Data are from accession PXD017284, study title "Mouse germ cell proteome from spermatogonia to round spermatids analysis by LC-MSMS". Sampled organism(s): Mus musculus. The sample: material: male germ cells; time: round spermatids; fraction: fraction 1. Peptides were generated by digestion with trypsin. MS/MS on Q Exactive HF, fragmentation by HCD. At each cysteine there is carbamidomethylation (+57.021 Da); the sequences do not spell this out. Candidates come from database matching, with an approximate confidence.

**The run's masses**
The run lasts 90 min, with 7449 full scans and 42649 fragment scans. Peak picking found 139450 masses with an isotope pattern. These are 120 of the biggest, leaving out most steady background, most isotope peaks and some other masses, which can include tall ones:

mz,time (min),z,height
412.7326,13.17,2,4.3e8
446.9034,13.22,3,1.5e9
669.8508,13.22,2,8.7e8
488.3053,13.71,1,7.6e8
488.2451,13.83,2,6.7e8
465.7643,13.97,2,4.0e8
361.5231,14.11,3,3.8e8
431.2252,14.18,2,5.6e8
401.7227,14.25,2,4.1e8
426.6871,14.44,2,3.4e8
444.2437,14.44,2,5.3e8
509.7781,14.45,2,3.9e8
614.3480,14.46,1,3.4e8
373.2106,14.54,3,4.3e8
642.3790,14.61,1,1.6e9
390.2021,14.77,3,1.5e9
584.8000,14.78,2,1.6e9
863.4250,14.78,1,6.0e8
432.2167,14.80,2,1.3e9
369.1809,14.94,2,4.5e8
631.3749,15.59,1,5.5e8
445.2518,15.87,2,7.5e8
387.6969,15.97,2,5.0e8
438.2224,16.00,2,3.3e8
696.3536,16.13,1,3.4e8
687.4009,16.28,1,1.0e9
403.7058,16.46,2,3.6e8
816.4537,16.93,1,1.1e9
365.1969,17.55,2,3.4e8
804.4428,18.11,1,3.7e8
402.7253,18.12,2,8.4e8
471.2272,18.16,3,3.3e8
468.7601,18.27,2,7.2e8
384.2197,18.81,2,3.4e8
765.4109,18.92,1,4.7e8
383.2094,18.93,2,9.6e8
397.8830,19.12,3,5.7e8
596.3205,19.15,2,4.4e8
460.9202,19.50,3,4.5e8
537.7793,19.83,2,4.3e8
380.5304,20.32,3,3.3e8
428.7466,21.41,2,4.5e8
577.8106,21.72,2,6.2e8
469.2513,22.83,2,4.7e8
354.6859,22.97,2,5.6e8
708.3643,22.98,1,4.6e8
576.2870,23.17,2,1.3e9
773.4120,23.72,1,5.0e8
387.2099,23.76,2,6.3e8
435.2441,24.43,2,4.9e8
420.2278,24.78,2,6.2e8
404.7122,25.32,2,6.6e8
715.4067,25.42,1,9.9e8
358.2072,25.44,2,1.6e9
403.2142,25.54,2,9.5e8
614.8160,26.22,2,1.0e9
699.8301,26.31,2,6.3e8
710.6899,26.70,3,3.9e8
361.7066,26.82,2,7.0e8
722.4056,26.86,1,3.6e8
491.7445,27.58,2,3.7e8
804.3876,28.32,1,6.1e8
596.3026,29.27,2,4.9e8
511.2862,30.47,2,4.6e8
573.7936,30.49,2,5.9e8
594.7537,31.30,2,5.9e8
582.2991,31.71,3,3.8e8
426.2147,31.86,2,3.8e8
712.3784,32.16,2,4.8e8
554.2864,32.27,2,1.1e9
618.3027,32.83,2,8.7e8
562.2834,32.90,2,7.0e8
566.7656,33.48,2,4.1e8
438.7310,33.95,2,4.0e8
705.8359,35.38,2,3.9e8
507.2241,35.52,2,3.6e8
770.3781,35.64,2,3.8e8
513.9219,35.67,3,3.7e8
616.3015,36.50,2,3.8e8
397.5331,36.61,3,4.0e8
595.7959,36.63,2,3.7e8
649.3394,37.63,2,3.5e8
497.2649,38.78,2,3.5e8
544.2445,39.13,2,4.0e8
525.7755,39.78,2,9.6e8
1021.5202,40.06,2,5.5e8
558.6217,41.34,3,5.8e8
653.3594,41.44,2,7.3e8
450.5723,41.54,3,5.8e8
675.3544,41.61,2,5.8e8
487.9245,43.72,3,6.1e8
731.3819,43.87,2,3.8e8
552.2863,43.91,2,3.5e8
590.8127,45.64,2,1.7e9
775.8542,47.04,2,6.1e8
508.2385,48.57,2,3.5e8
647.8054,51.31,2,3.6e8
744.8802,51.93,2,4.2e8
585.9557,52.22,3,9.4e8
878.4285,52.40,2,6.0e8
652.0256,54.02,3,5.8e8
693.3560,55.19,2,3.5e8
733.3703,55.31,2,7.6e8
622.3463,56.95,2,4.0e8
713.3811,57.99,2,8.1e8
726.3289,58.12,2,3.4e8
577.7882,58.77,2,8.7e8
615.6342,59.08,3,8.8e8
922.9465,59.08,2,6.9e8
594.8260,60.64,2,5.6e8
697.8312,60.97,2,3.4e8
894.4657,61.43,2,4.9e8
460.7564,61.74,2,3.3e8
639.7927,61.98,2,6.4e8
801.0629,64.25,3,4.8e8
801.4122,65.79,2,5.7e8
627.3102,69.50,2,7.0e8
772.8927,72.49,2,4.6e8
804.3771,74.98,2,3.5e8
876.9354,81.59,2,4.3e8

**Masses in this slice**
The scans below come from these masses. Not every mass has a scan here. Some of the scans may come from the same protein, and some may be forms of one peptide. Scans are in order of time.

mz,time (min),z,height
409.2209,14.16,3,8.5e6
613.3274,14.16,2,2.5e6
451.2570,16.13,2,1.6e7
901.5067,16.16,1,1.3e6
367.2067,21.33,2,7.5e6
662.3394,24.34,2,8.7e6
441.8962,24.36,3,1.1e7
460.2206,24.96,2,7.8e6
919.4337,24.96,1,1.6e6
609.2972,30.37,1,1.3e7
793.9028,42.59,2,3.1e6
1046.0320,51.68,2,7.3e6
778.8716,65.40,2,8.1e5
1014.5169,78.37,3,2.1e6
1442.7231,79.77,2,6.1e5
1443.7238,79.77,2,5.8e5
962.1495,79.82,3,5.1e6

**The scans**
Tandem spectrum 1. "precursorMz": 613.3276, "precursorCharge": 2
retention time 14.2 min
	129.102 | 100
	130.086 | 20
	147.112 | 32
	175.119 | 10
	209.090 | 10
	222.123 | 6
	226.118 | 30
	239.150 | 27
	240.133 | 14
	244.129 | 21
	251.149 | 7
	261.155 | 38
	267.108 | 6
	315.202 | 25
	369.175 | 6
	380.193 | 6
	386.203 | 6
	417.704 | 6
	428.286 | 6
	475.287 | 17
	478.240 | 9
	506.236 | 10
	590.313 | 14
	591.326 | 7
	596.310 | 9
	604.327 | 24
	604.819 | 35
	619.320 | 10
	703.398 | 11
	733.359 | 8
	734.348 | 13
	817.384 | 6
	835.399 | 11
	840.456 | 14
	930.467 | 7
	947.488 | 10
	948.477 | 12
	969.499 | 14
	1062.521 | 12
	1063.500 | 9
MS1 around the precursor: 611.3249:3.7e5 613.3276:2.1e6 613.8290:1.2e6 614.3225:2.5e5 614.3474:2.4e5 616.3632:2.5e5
Top hit: QKEHLDTLNK - 99%
Protein: Structural maintenance of chromosomes protein 6 (Smc6, Q924W5)
Fragment matches:
	129.102 | 100 "y(1)-H2O"
	130.086 | 20 "y(1)-NH3"
	147.112 | 32 "y(1)"
	175.119 | 10 "unknown"
	209.090 | 10 "unknown"
	222.123 | 6 "unknown"
	226.118 | 30 "unknown"
	239.150 | 27 "b(2)-H2O"
	240.133 | 14 "b(2)-NH3"
	244.129 | 21 "y(2)-NH3"
	251.149 | 7 "HL internal"
	261.155 | 38 "y(2)"
	267.108 | 6 "EH internal"
	315.202 | 25 "unknown"
	369.175 | 6 "b(3)-NH3"
	380.193 | 6 "EHL internal"
	386.203 | 6 "b(3)"
	417.704 | 6 "b(7)-H2O^2+"
	428.286 | 6 "unknown"
	475.287 | 17 "y(4)"
	478.240 | 9 "unknown"
	506.236 | 10 "b(4)-NH3"
	590.313 | 14 "y(5)"
	591.326 | 7 "unknown"
	596.310 | 9 "unknown"
	604.327 | 24 "parent-H2O^2+"
	604.819 | 35 "parent-NH3^2+"
	619.320 | 10 "b(5)-NH3"
	703.398 | 11 "y(6)"
	733.359 | 8 "b(6)-H2O"
	734.348 | 13 "b(6)-NH3"
	817.384 | 6 "unknown"
	835.399 | 11 "b(7)-NH3"
	840.456 | 14 "y(7)"
	930.467 | 7 "unknown"
	947.488 | 10 "b(8)-H2O"
	948.477 | 12 "b(8)-NH3"
	969.499 | 14 "y(8)"
	1062.521 | 12 "b(9)-NH3"
	1063.500 | 9 "unknown"

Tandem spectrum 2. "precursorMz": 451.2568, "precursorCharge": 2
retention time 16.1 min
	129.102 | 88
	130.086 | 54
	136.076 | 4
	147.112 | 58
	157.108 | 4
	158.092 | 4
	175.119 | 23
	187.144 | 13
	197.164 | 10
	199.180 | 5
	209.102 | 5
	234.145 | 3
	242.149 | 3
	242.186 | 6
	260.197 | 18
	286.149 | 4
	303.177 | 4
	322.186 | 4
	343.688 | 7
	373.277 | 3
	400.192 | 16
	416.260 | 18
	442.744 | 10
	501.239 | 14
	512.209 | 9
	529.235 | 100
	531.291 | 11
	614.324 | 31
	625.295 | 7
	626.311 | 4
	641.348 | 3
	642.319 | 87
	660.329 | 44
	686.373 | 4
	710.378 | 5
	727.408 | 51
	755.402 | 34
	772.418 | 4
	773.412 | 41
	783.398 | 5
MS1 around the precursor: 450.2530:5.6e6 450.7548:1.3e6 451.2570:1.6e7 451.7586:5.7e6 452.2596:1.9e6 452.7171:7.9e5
Top hit: RNEELLK - 95%
Protein: Structural maintenance of chromosomes protein 6 (Smc6, Q924W5) (or a close relative)
Fragment matches:
	129.102 | 88 "y(1)-H2O"
	130.086 | 54 "y(1)-NH3"
	136.076 | 4 "unknown"
	147.112 | 58 "y(1)"
	157.108 | 4 "unknown"
	158.092 | 4 "unknown"
	175.119 | 23 "unknown"
	187.144 | 13 "unknown"
	197.164 | 10 "unknown"
	199.180 | 5 "unknown"
	209.102 | 5 "unknown"
	234.145 | 3 "unknown"
	242.149 | 3 "unknown"
	242.186 | 6 "y(2)-H2O"
	260.197 | 18 "y(2)"
	286.149 | 4 "unknown"
	303.177 | 4 "unknown"
	322.186 | 4 "unknown"
	343.688 | 7 "unknown"
	373.277 | 3 "y(3)"
	400.192 | 16 "b(3)"
	416.260 | 18 "unknown"
	442.744 | 10 "parent-NH3^2+"
	501.239 | 14 "a(4)"
	512.209 | 9 "b(4)-NH3"
	529.235 | 100 "b(4)"
	531.291 | 11 "unknown"
	614.324 | 31 "a(5)"
	625.295 | 7 "b(5)-NH3"
	626.311 | 4 "unknown"
	641.348 | 3 "unknown"
	642.319 | 87 "b(5)"
	660.329 | 44 "unknown"
	686.373 | 4 "unknown"
	710.378 | 5 "unknown"
	727.408 | 51 "a(6)"
	755.402 | 34 "b(6)"
	772.418 | 4 "unknown"
	773.412 | 41 "unknown"
	783.398 | 5 "unknown"

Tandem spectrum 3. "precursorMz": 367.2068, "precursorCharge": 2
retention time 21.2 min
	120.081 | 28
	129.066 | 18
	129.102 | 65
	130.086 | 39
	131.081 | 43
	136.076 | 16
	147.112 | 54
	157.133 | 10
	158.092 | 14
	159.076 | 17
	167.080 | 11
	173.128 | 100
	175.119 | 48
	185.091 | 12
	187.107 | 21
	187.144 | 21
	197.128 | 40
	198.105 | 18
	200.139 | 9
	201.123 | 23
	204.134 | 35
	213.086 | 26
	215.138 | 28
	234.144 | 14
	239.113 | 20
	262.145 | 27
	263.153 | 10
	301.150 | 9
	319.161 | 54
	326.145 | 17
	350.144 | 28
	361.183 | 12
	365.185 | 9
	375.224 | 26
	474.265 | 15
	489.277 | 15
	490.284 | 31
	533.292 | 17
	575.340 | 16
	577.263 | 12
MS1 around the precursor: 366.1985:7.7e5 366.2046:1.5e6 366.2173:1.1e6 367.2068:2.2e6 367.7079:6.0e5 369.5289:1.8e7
Top hit: SASILDK - 60%
Protein: Structural maintenance of chromosomes protein 6 (Smc6, Q924W5), if the peptide is right
Fragment matches:
	120.081 | 28 "unknown"
	129.066 | 18 "unknown"
	129.102 | 65 "y(1)-H2O"
	130.086 | 39 "y(1)-NH3"
	131.081 | 43 "a(2)"
	136.076 | 16 "unknown"
	147.112 | 54 "y(1)"
	157.133 | 10 "unknown"
	158.092 | 14 "unknown"
	159.076 | 17 "b(2)"
	167.080 | 11 "unknown"
	173.128 | 100 "unknown"
	175.119 | 48 "unknown"
	185.091 | 12 "unknown"
	187.107 | 21 "unknown"
	187.144 | 21 "unknown"
	197.128 | 40 "unknown"
	198.105 | 18 "unknown"
	200.139 | 9 "unknown"
	201.123 | 23 "unknown"
	204.134 | 35 "unknown"
	213.086 | 26 "unknown"
	215.138 | 28 "unknown"
	234.144 | 14 "unknown"
	239.113 | 20 "unknown"
	262.145 | 27 "unknown"
	263.153 | 10 "unknown"
	301.150 | 9 "unknown"
	319.161 | 54 "unknown"
	326.145 | 17 "unknown"
	350.144 | 28 "unknown"
	361.183 | 12 "unknown"
	365.185 | 9 "unknown"
	375.224 | 26 "y(3)"
	474.265 | 15 "unknown"
	489.277 | 15 "unknown"
	490.284 | 31 "unknown"
	533.292 | 17 "unknown"
	575.340 | 16 "y(5)"
	577.263 | 12 "unknown"

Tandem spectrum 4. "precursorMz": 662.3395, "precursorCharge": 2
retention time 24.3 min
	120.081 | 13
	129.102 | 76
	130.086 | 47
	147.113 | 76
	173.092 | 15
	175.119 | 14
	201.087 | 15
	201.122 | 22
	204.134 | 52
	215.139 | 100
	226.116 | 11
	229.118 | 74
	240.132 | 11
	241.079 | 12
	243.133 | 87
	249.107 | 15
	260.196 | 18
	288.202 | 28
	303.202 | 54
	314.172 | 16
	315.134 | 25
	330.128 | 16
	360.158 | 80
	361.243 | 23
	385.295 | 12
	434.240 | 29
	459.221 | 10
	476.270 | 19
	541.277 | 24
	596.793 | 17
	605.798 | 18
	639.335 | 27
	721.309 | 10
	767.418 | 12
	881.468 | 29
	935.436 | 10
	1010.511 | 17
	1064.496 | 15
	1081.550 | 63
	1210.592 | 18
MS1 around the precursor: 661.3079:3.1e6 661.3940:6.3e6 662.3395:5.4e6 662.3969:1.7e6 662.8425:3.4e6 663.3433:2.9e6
Top hit: IEAENKYDTIK - 99%
Protein: Structural maintenance of chromosomes protein 6 (Smc6, Q924W5)
Fragment matches:
	120.081 | 13 "unknown"
	129.102 | 76 "y(1)-H2O"
	130.086 | 47 "y(1)-NH3"
	147.113 | 76 "y(1)"
	173.092 | 15 "EA-CO internal"
	175.119 | 14 "unknown"
	201.087 | 15 "EA internal"
	201.122 | 22 "unknown"
	204.134 | 52 "unknown"
	215.139 | 100 "a(2)"
	226.116 | 11 "unknown"
	229.118 | 74 "unknown"
	240.132 | 11 "unknown"
	241.079 | 12 "unknown"
	243.133 | 87 "b(2)"
	249.107 | 15 "unknown"
	260.196 | 18 "y(2)"
	288.202 | 28 "unknown"
	303.202 | 54 "unknown"
	314.172 | 16 "b(3)"
	315.134 | 25 "unknown"
	330.128 | 16 "EAE internal"
	360.158 | 80 "unknown"
	361.243 | 23 "y(3)"
	385.295 | 12 "unknown"
	434.240 | 29 "unknown"
	459.221 | 10 "unknown"
	476.270 | 19 "y(4)"
	541.277 | 24 "y(9)^2+"
	596.793 | 17 "y(10)-H2O^2+"
	605.798 | 18 "y(10)^2+"
	639.335 | 27 "y(5)"
	721.309 | 10 "unknown"
	767.418 | 12 "y(6)"
	881.468 | 29 "y(7)"
	935.436 | 10 "unknown"
	1010.511 | 17 "y(8)"
	1064.496 | 15 "b(9)"
	1081.550 | 63 "y(9)"
	1210.592 | 18 "y(10)"

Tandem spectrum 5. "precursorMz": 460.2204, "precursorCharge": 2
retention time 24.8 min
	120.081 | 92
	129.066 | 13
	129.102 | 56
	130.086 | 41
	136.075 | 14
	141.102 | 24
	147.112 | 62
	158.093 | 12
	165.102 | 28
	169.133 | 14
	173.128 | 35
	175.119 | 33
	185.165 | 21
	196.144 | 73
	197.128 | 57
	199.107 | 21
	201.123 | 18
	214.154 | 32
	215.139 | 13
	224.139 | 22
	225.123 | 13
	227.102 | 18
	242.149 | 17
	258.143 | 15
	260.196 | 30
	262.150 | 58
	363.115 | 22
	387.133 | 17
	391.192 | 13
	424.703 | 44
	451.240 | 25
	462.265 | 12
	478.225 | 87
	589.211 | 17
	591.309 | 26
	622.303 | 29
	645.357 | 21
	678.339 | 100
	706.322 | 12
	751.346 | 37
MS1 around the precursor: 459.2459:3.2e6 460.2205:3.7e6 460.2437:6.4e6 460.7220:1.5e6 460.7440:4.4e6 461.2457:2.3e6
Top hit: APECMALK - 99%
Protein: Structural maintenance of chromosomes protein 6 (Smc6, Q924W5)
Fragment matches:
	120.081 | 92 "unknown"
	129.066 | 13 "unknown"
	129.102 | 56 "y(1)-H2O"
	130.086 | 41 "y(1)-NH3"
	136.075 | 14 "unknown"
	141.102 | 24 "a(2)"
	147.112 | 62 "y(1)"
	158.093 | 12 "unknown"
	165.102 | 28 "unknown"
	169.133 | 14 "unknown"
	173.128 | 35 "unknown"
	175.119 | 33 "unknown"
	185.165 | 21 "unknown"
	196.144 | 73 "unknown"
	197.128 | 57 "unknown"
	199.107 | 21 "unknown"
	201.123 | 18 "unknown"
	214.154 | 32 "unknown"
	215.139 | 13 "unknown"
	224.139 | 22 "unknown"
	225.123 | 13 "unknown"
	227.102 | 18 "unknown"
	242.149 | 17 "unknown"
	258.143 | 15 "unknown"
	260.196 | 30 "y(2)"
	262.150 | 58 "unknown"
	363.115 | 22 "CMA internal"
	387.133 | 17 "PEC internal"
	391.192 | 13 "unknown"
	424.703 | 44 "y(7)^2+"
	451.240 | 25 "unknown"
	462.265 | 12 "unknown"
	478.225 | 87 "unknown"
	589.211 | 17 "b(5)"
	591.309 | 26 "unknown"
	622.303 | 29 "y(5)"
	645.357 | 21 "unknown"
	678.339 | 100 "unknown"
	706.322 | 12 "unknown"
	751.346 | 37 "y(6)"

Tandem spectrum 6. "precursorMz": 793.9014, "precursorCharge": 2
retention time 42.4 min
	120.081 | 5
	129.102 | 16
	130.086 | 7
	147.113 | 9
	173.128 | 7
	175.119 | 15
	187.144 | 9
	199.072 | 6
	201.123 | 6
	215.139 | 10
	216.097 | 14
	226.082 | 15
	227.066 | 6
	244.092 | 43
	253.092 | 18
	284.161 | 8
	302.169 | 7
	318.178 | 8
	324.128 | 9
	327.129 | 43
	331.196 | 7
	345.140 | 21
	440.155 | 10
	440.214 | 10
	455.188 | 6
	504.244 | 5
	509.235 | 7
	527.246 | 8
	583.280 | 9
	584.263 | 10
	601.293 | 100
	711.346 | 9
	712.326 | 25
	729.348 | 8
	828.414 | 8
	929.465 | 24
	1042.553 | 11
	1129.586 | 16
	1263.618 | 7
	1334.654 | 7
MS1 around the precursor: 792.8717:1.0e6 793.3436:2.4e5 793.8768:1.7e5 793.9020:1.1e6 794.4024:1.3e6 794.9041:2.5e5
Top hit: NETLSITVQPGEGNK - 99%
Protein: Structural maintenance of chromosomes protein 6 (Smc6, Q924W5)
Fragment matches:
	120.081 | 5 "unknown"
	129.102 | 16 "y(1)-H2O"
	130.086 | 7 "y(1)-NH3"
	147.113 | 9 "y(1)"
	173.128 | 7 "LS-CO internal"
	175.119 | 15 "unknown"
	187.144 | 9 "TL-CO internal"
	199.072 | 6 "unknown"
	201.123 | 6 "LS internal"
	215.139 | 10 "TL internal"
	216.097 | 14 "a(2)"
	226.082 | 15 "b(2)-H2O"
	227.066 | 6 "b(2)-NH3"
	244.092 | 43 "b(2)"
	253.092 | 18 "unknown"
	284.161 | 8 "TLS-H2O internal"
	302.169 | 7 "TLS internal"
	318.178 | 8 "y(3)"
	324.128 | 9 "unknown"
	327.129 | 43 "b(3)-H2O"
	331.196 | 7 "unknown"
	345.140 | 21 "b(3)"
	440.155 | 10 "unknown"
	440.214 | 10 "b(4)-H2O"
	455.188 | 6 "PGEGN internal"
	504.244 | 5 "y(5)"
	509.235 | 7 "unknown"
	527.246 | 8 "b(5)-H2O"
	583.280 | 9 "y(6)-H2O"
	584.263 | 10 "y(6)-NH3"
	601.293 | 100 "y(6)"
	711.346 | 9 "y(7)-H2O"
	712.326 | 25 "y(7)-NH3"
	729.348 | 8 "y(7)"
	828.414 | 8 "y(8)"
	929.465 | 24 "y(9)"
	1042.553 | 11 "y(10)"
	1129.586 | 16 "y(11)"
	1263.618 | 7 "unknown"
	1334.654 | 7 "unknown"

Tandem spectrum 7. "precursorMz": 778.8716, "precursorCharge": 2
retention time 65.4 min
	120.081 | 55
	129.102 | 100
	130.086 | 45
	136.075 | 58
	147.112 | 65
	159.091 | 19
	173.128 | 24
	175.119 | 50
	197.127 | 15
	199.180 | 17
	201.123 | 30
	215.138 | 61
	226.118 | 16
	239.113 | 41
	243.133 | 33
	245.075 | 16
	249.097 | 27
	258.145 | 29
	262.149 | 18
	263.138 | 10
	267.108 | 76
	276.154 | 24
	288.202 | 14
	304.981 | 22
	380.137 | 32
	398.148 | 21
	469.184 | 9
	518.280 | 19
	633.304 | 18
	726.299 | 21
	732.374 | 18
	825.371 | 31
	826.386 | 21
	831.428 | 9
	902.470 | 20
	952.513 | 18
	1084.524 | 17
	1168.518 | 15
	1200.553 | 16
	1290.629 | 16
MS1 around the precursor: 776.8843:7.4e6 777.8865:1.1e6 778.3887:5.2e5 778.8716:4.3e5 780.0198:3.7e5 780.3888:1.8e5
Top hit: HEMAWAVVN(deam)EIEK - 99%
Protein: Structural maintenance of chromosomes protein 6 (Smc6, Q924W5)
Fragment matches:
	120.081 | 55 "unknown"
	129.102 | 100 "y(1)-H2O"
	130.086 | 45 "y(1)-NH3"
	136.075 | 58 "unknown"
	147.112 | 65 "y(1)"
	159.091 | 19 "Imm-W"
	173.128 | 24 "unknown"
	175.119 | 50 "unknown"
	197.127 | 15 "unknown"
	199.180 | 17 "unknown"
	201.123 | 30 "unknown"
	215.138 | 61 "EI-CO internal"
	226.118 | 16 "unknown"
	239.113 | 41 "a(2)"
	243.133 | 33 "EI internal"
	245.075 | 16 "N(deam)E internal"
	249.097 | 27 "b(2)-H2O"
	258.145 | 29 "y(2)-H2O"
	262.149 | 18 "unknown"
	263.138 | 10 "unknown"
	267.108 | 76 "b(2)"
	276.154 | 24 "y(2)"
	288.202 | 14 "unknown"
	304.981 | 22 "unknown"
	380.137 | 32 "b(3)-H2O"
	398.148 | 21 "b(3)"
	469.184 | 9 "b(4)"
	518.280 | 19 "y(4)"
	633.304 | 18 "y(5)"
	726.299 | 21 "b(6)"
	732.374 | 18 "y(6)"
	825.371 | 31 "b(7)"
	826.386 | 21 "unknown"
	831.428 | 9 "unknown"
	902.470 | 20 "unknown"
	952.513 | 18 "unknown"
	1084.524 | 17 "unknown"
	1168.518 | 15 "unknown"
	1200.553 | 16 "unknown"
	1290.629 | 16 "y(11)"

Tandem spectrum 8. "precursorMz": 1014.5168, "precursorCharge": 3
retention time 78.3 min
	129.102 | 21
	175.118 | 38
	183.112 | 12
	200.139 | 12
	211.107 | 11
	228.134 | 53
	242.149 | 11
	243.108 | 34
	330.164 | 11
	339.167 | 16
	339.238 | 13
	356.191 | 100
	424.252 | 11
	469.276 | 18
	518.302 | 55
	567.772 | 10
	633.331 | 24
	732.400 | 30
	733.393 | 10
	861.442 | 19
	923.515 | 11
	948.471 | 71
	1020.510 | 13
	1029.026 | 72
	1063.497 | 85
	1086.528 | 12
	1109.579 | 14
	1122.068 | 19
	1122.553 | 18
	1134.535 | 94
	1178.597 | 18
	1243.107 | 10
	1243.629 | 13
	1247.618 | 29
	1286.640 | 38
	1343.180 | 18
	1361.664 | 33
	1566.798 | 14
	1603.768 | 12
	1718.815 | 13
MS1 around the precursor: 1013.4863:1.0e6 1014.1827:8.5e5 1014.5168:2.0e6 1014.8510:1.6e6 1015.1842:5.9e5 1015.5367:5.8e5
Top hit: INQLSELADPLKDELNLADSEVDSQKR selected as M+1 - 99%
Protein: Structural maintenance of chromosomes protein 6 (Smc6, Q924W5)
Fragment matches:
	129.102 | 21 "unknown"
	175.118 | 38 "y(1)"
	183.112 | 12 "unknown"
	200.139 | 12 "a(2)"
	211.107 | 11 "b(2)-NH3"
	228.134 | 53 "b(2)"
	242.149 | 11 "QL internal"
	243.108 | 34 "NQ internal"
	330.164 | 11 "LSE internal"
	339.167 | 16 "b(3)-NH3"
	339.238 | 13 "PLK internal"
	356.191 | 100 "b(3)"
	424.252 | 11 "unknown"
	469.276 | 18 "b(4)"
	518.302 | 55 "y(4)"
	567.772 | 10 "y(10)^2+"
	633.331 | 24 "y(5)"
	732.400 | 30 "y(6)"
	733.393 | 10 "unknown"
	861.442 | 19 "y(7)"
	923.515 | 11 "unknown"
	948.471 | 71 "y(8)"
	1020.510 | 13 "y(18)-NH3^2+"
	1029.026 | 72 "y(18)^2+"
	1063.497 | 85 "y(9)"
	1086.528 | 12 "unknown"
	1109.579 | 14 "unknown"
	1122.068 | 19 "y(20)^2+"
	1122.553 | 18 "unknown"
	1134.535 | 94 "y(10)"
	1178.597 | 18 "y(21)^2+"
	1243.107 | 10 "unknown"
	1243.629 | 13 "unknown"
	1247.618 | 29 "y(11)"
	1286.640 | 38 "y(23)^2+"
	1343.180 | 18 "y(24)^2+"
	1361.664 | 33 "y(12)"
	1566.798 | 14 "b(14)"
	1603.768 | 12 "unknown"
	1718.815 | 13 "y(15)"

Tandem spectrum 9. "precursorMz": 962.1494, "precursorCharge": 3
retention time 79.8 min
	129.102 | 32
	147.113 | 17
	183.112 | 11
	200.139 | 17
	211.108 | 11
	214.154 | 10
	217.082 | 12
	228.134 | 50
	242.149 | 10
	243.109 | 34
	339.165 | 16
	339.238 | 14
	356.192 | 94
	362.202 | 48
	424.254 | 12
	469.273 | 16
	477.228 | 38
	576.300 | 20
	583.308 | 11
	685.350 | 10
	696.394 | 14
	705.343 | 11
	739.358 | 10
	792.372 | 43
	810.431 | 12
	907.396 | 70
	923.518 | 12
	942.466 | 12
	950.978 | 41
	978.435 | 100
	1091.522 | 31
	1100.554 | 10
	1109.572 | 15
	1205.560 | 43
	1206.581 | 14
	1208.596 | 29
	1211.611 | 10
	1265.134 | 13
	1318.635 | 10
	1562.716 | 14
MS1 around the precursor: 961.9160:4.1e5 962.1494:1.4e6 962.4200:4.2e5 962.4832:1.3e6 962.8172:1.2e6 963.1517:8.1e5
Top hit: INQLSELADPLKDELNLADSEVDSQK - 99%
Protein: Structural maintenance of chromosomes protein 6 (Smc6, Q924W5)
Fragment matches:
	129.102 | 32 "y(1)-H2O"
	147.113 | 17 "y(1)"
	183.112 | 11 "unknown"
	200.139 | 17 "a(2)"
	211.108 | 11 "b(2)-NH3"
	214.154 | 10 "QL-CO internal"
	217.082 | 12 "SE internal"
	228.134 | 50 "b(2)"
	242.149 | 10 "QL internal"
	243.109 | 34 "NQ internal"
	339.165 | 16 "b(3)-NH3"
	339.238 | 14 "PLK internal"
	356.192 | 94 "b(3)"
	362.202 | 48 "y(3)"
	424.254 | 12 "unknown"
	469.273 | 16 "b(4)"
	477.228 | 38 "y(4)"
	576.300 | 20 "y(5)"
	583.308 | 11 "PLKDE internal"
	685.350 | 10 "b(6)"
	696.394 | 14 "PLKDEL internal"
	705.343 | 11 "y(6)"
	739.358 | 10 "unknown"
	792.372 | 43 "y(7)"
	810.431 | 12 "unknown"
	907.396 | 70 "y(8)"
	923.518 | 12 "unknown"
	942.466 | 12 "y(17)-NH3^2+"
	950.978 | 41 "y(17)^2+"
	978.435 | 100 "y(9)"
	1091.522 | 31 "y(10)"
	1100.554 | 10 "y(20)^2+"
	1109.572 | 15 "unknown"
	1205.560 | 43 "y(11)"
	1206.581 | 14 "unknown"
	1208.596 | 29 "y(22)^2+"
	1211.611 | 10 "unknown"
	1265.134 | 13 "y(23)^2+"
	1318.635 | 10 "y(12)"
	1562.716 | 14 "y(14)"

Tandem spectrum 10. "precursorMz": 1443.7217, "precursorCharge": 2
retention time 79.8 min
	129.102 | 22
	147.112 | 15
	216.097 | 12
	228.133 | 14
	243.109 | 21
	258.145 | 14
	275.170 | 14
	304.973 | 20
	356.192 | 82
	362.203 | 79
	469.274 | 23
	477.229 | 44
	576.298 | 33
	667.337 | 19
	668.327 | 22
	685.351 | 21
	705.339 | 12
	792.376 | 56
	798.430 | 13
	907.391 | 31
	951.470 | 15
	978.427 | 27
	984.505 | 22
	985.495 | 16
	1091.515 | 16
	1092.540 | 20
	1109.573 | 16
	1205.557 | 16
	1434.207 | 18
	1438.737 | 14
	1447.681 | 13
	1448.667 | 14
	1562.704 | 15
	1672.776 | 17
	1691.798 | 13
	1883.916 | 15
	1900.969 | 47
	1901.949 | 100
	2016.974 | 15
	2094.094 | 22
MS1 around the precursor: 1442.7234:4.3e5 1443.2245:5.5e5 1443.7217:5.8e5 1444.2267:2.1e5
Top hit: INQLSELADPLKDELNLADSEVDSQK selected as M+2 - 95%
Protein: Structural maintenance of chromosomes protein 6 (Smc6, Q924W5)
Fragment matches:
	129.102 | 22 "y(1)-H2O"
	147.112 | 15 "y(1)"
	216.097 | 12 "SQ internal"
	228.133 | 14 "b(2)"
	243.109 | 21 "NQ internal"
	258.145 | 14 "y(2)-NH3"
	275.170 | 14 "y(2)"
	304.973 | 20 "unknown"
	356.192 | 82 "b(3)"
	362.203 | 79 "y(3)"
	469.274 | 23 "b(4)"
	477.229 | 44 "y(4)"
	576.298 | 33 "y(5)"
	667.337 | 19 "b(6)-H2O"
	668.327 | 22 "b(6)-NH3"
	685.351 | 21 "b(6)"
	705.339 | 12 "y(6)"
	792.376 | 56 "y(7)"
	798.430 | 13 "b(7)"
	907.391 | 31 "y(8)"
	951.470 | 15 "unknown"
	978.427 | 27 "y(9)"
	984.505 | 22 "b(9)"
	985.495 | 16 "unknown"
	1091.515 | 16 "y(10)"
	1092.540 | 20 "unknown"
	1109.573 | 16 "unknown"
	1205.557 | 16 "y(11)"
	1434.207 | 18 "parent-NH3^2+"
	1438.737 | 14 "unknown"
	1447.681 | 13 "y(13)"
	1448.667 | 14 "unknown"
	1562.704 | 15 "y(14)"
	1672.776 | 17 "y(15)-H2O"
	1691.798 | 13 "unknown"
	1883.916 | 15 "y(17)-NH3"
	1900.969 | 47 "y(17)"
	1901.949 | 100 "unknown"
	2016.974 | 15 "unknown"
	2094.094 | 22 "unknown"

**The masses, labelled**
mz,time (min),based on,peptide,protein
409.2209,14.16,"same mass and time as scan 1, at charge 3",QKEHLDTLNK,Smc6
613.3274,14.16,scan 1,QKEHLDTLNK,Smc6
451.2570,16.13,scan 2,RNEELLK,Smc6 (or a close relative)
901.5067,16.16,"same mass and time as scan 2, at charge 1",RNEELLK,Smc6 (or a close relative)
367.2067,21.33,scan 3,SASILDK (uncertain),"Smc6, if the peptide is right"
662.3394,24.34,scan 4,IEAENKYDTIK,Smc6
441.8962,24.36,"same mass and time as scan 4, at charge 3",IEAENKYDTIK,Smc6
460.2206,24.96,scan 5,APECMALK,Smc6
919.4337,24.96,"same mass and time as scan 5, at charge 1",APECMALK,Smc6
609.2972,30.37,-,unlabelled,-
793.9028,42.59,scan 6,NETLSITVQPGEGNK,Smc6
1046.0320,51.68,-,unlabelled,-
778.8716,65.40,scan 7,HEMAWAVVN(deam)EIEK,Smc6
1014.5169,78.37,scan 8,INQLSELADPLKDELNLADSEVDSQKR selected as M+1,Smc6
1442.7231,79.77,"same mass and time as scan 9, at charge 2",INQLSELADPLKDELNLADSEVDSQK,Smc6
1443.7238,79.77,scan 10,INQLSELADPLKDELNLADSEVDSQK selected as M+2,Smc6
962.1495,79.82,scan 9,INQLSELADPLKDELNLADSEVDSQK,Smc6

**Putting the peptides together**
- Scans 1, 2, 4, 5, 6, 7, 8, 9 and 10: 8 peptides of Structural maintenance of chromosomes protein 6 (Smc6, Q924W5). These scans cover residues 282-294, 349-356, 704-710, 780-790, 793-819, 828-837 and 970-984 of its 1097 residues. 1 of the peptides could also come from a close relative. Scan 3 may belong here too.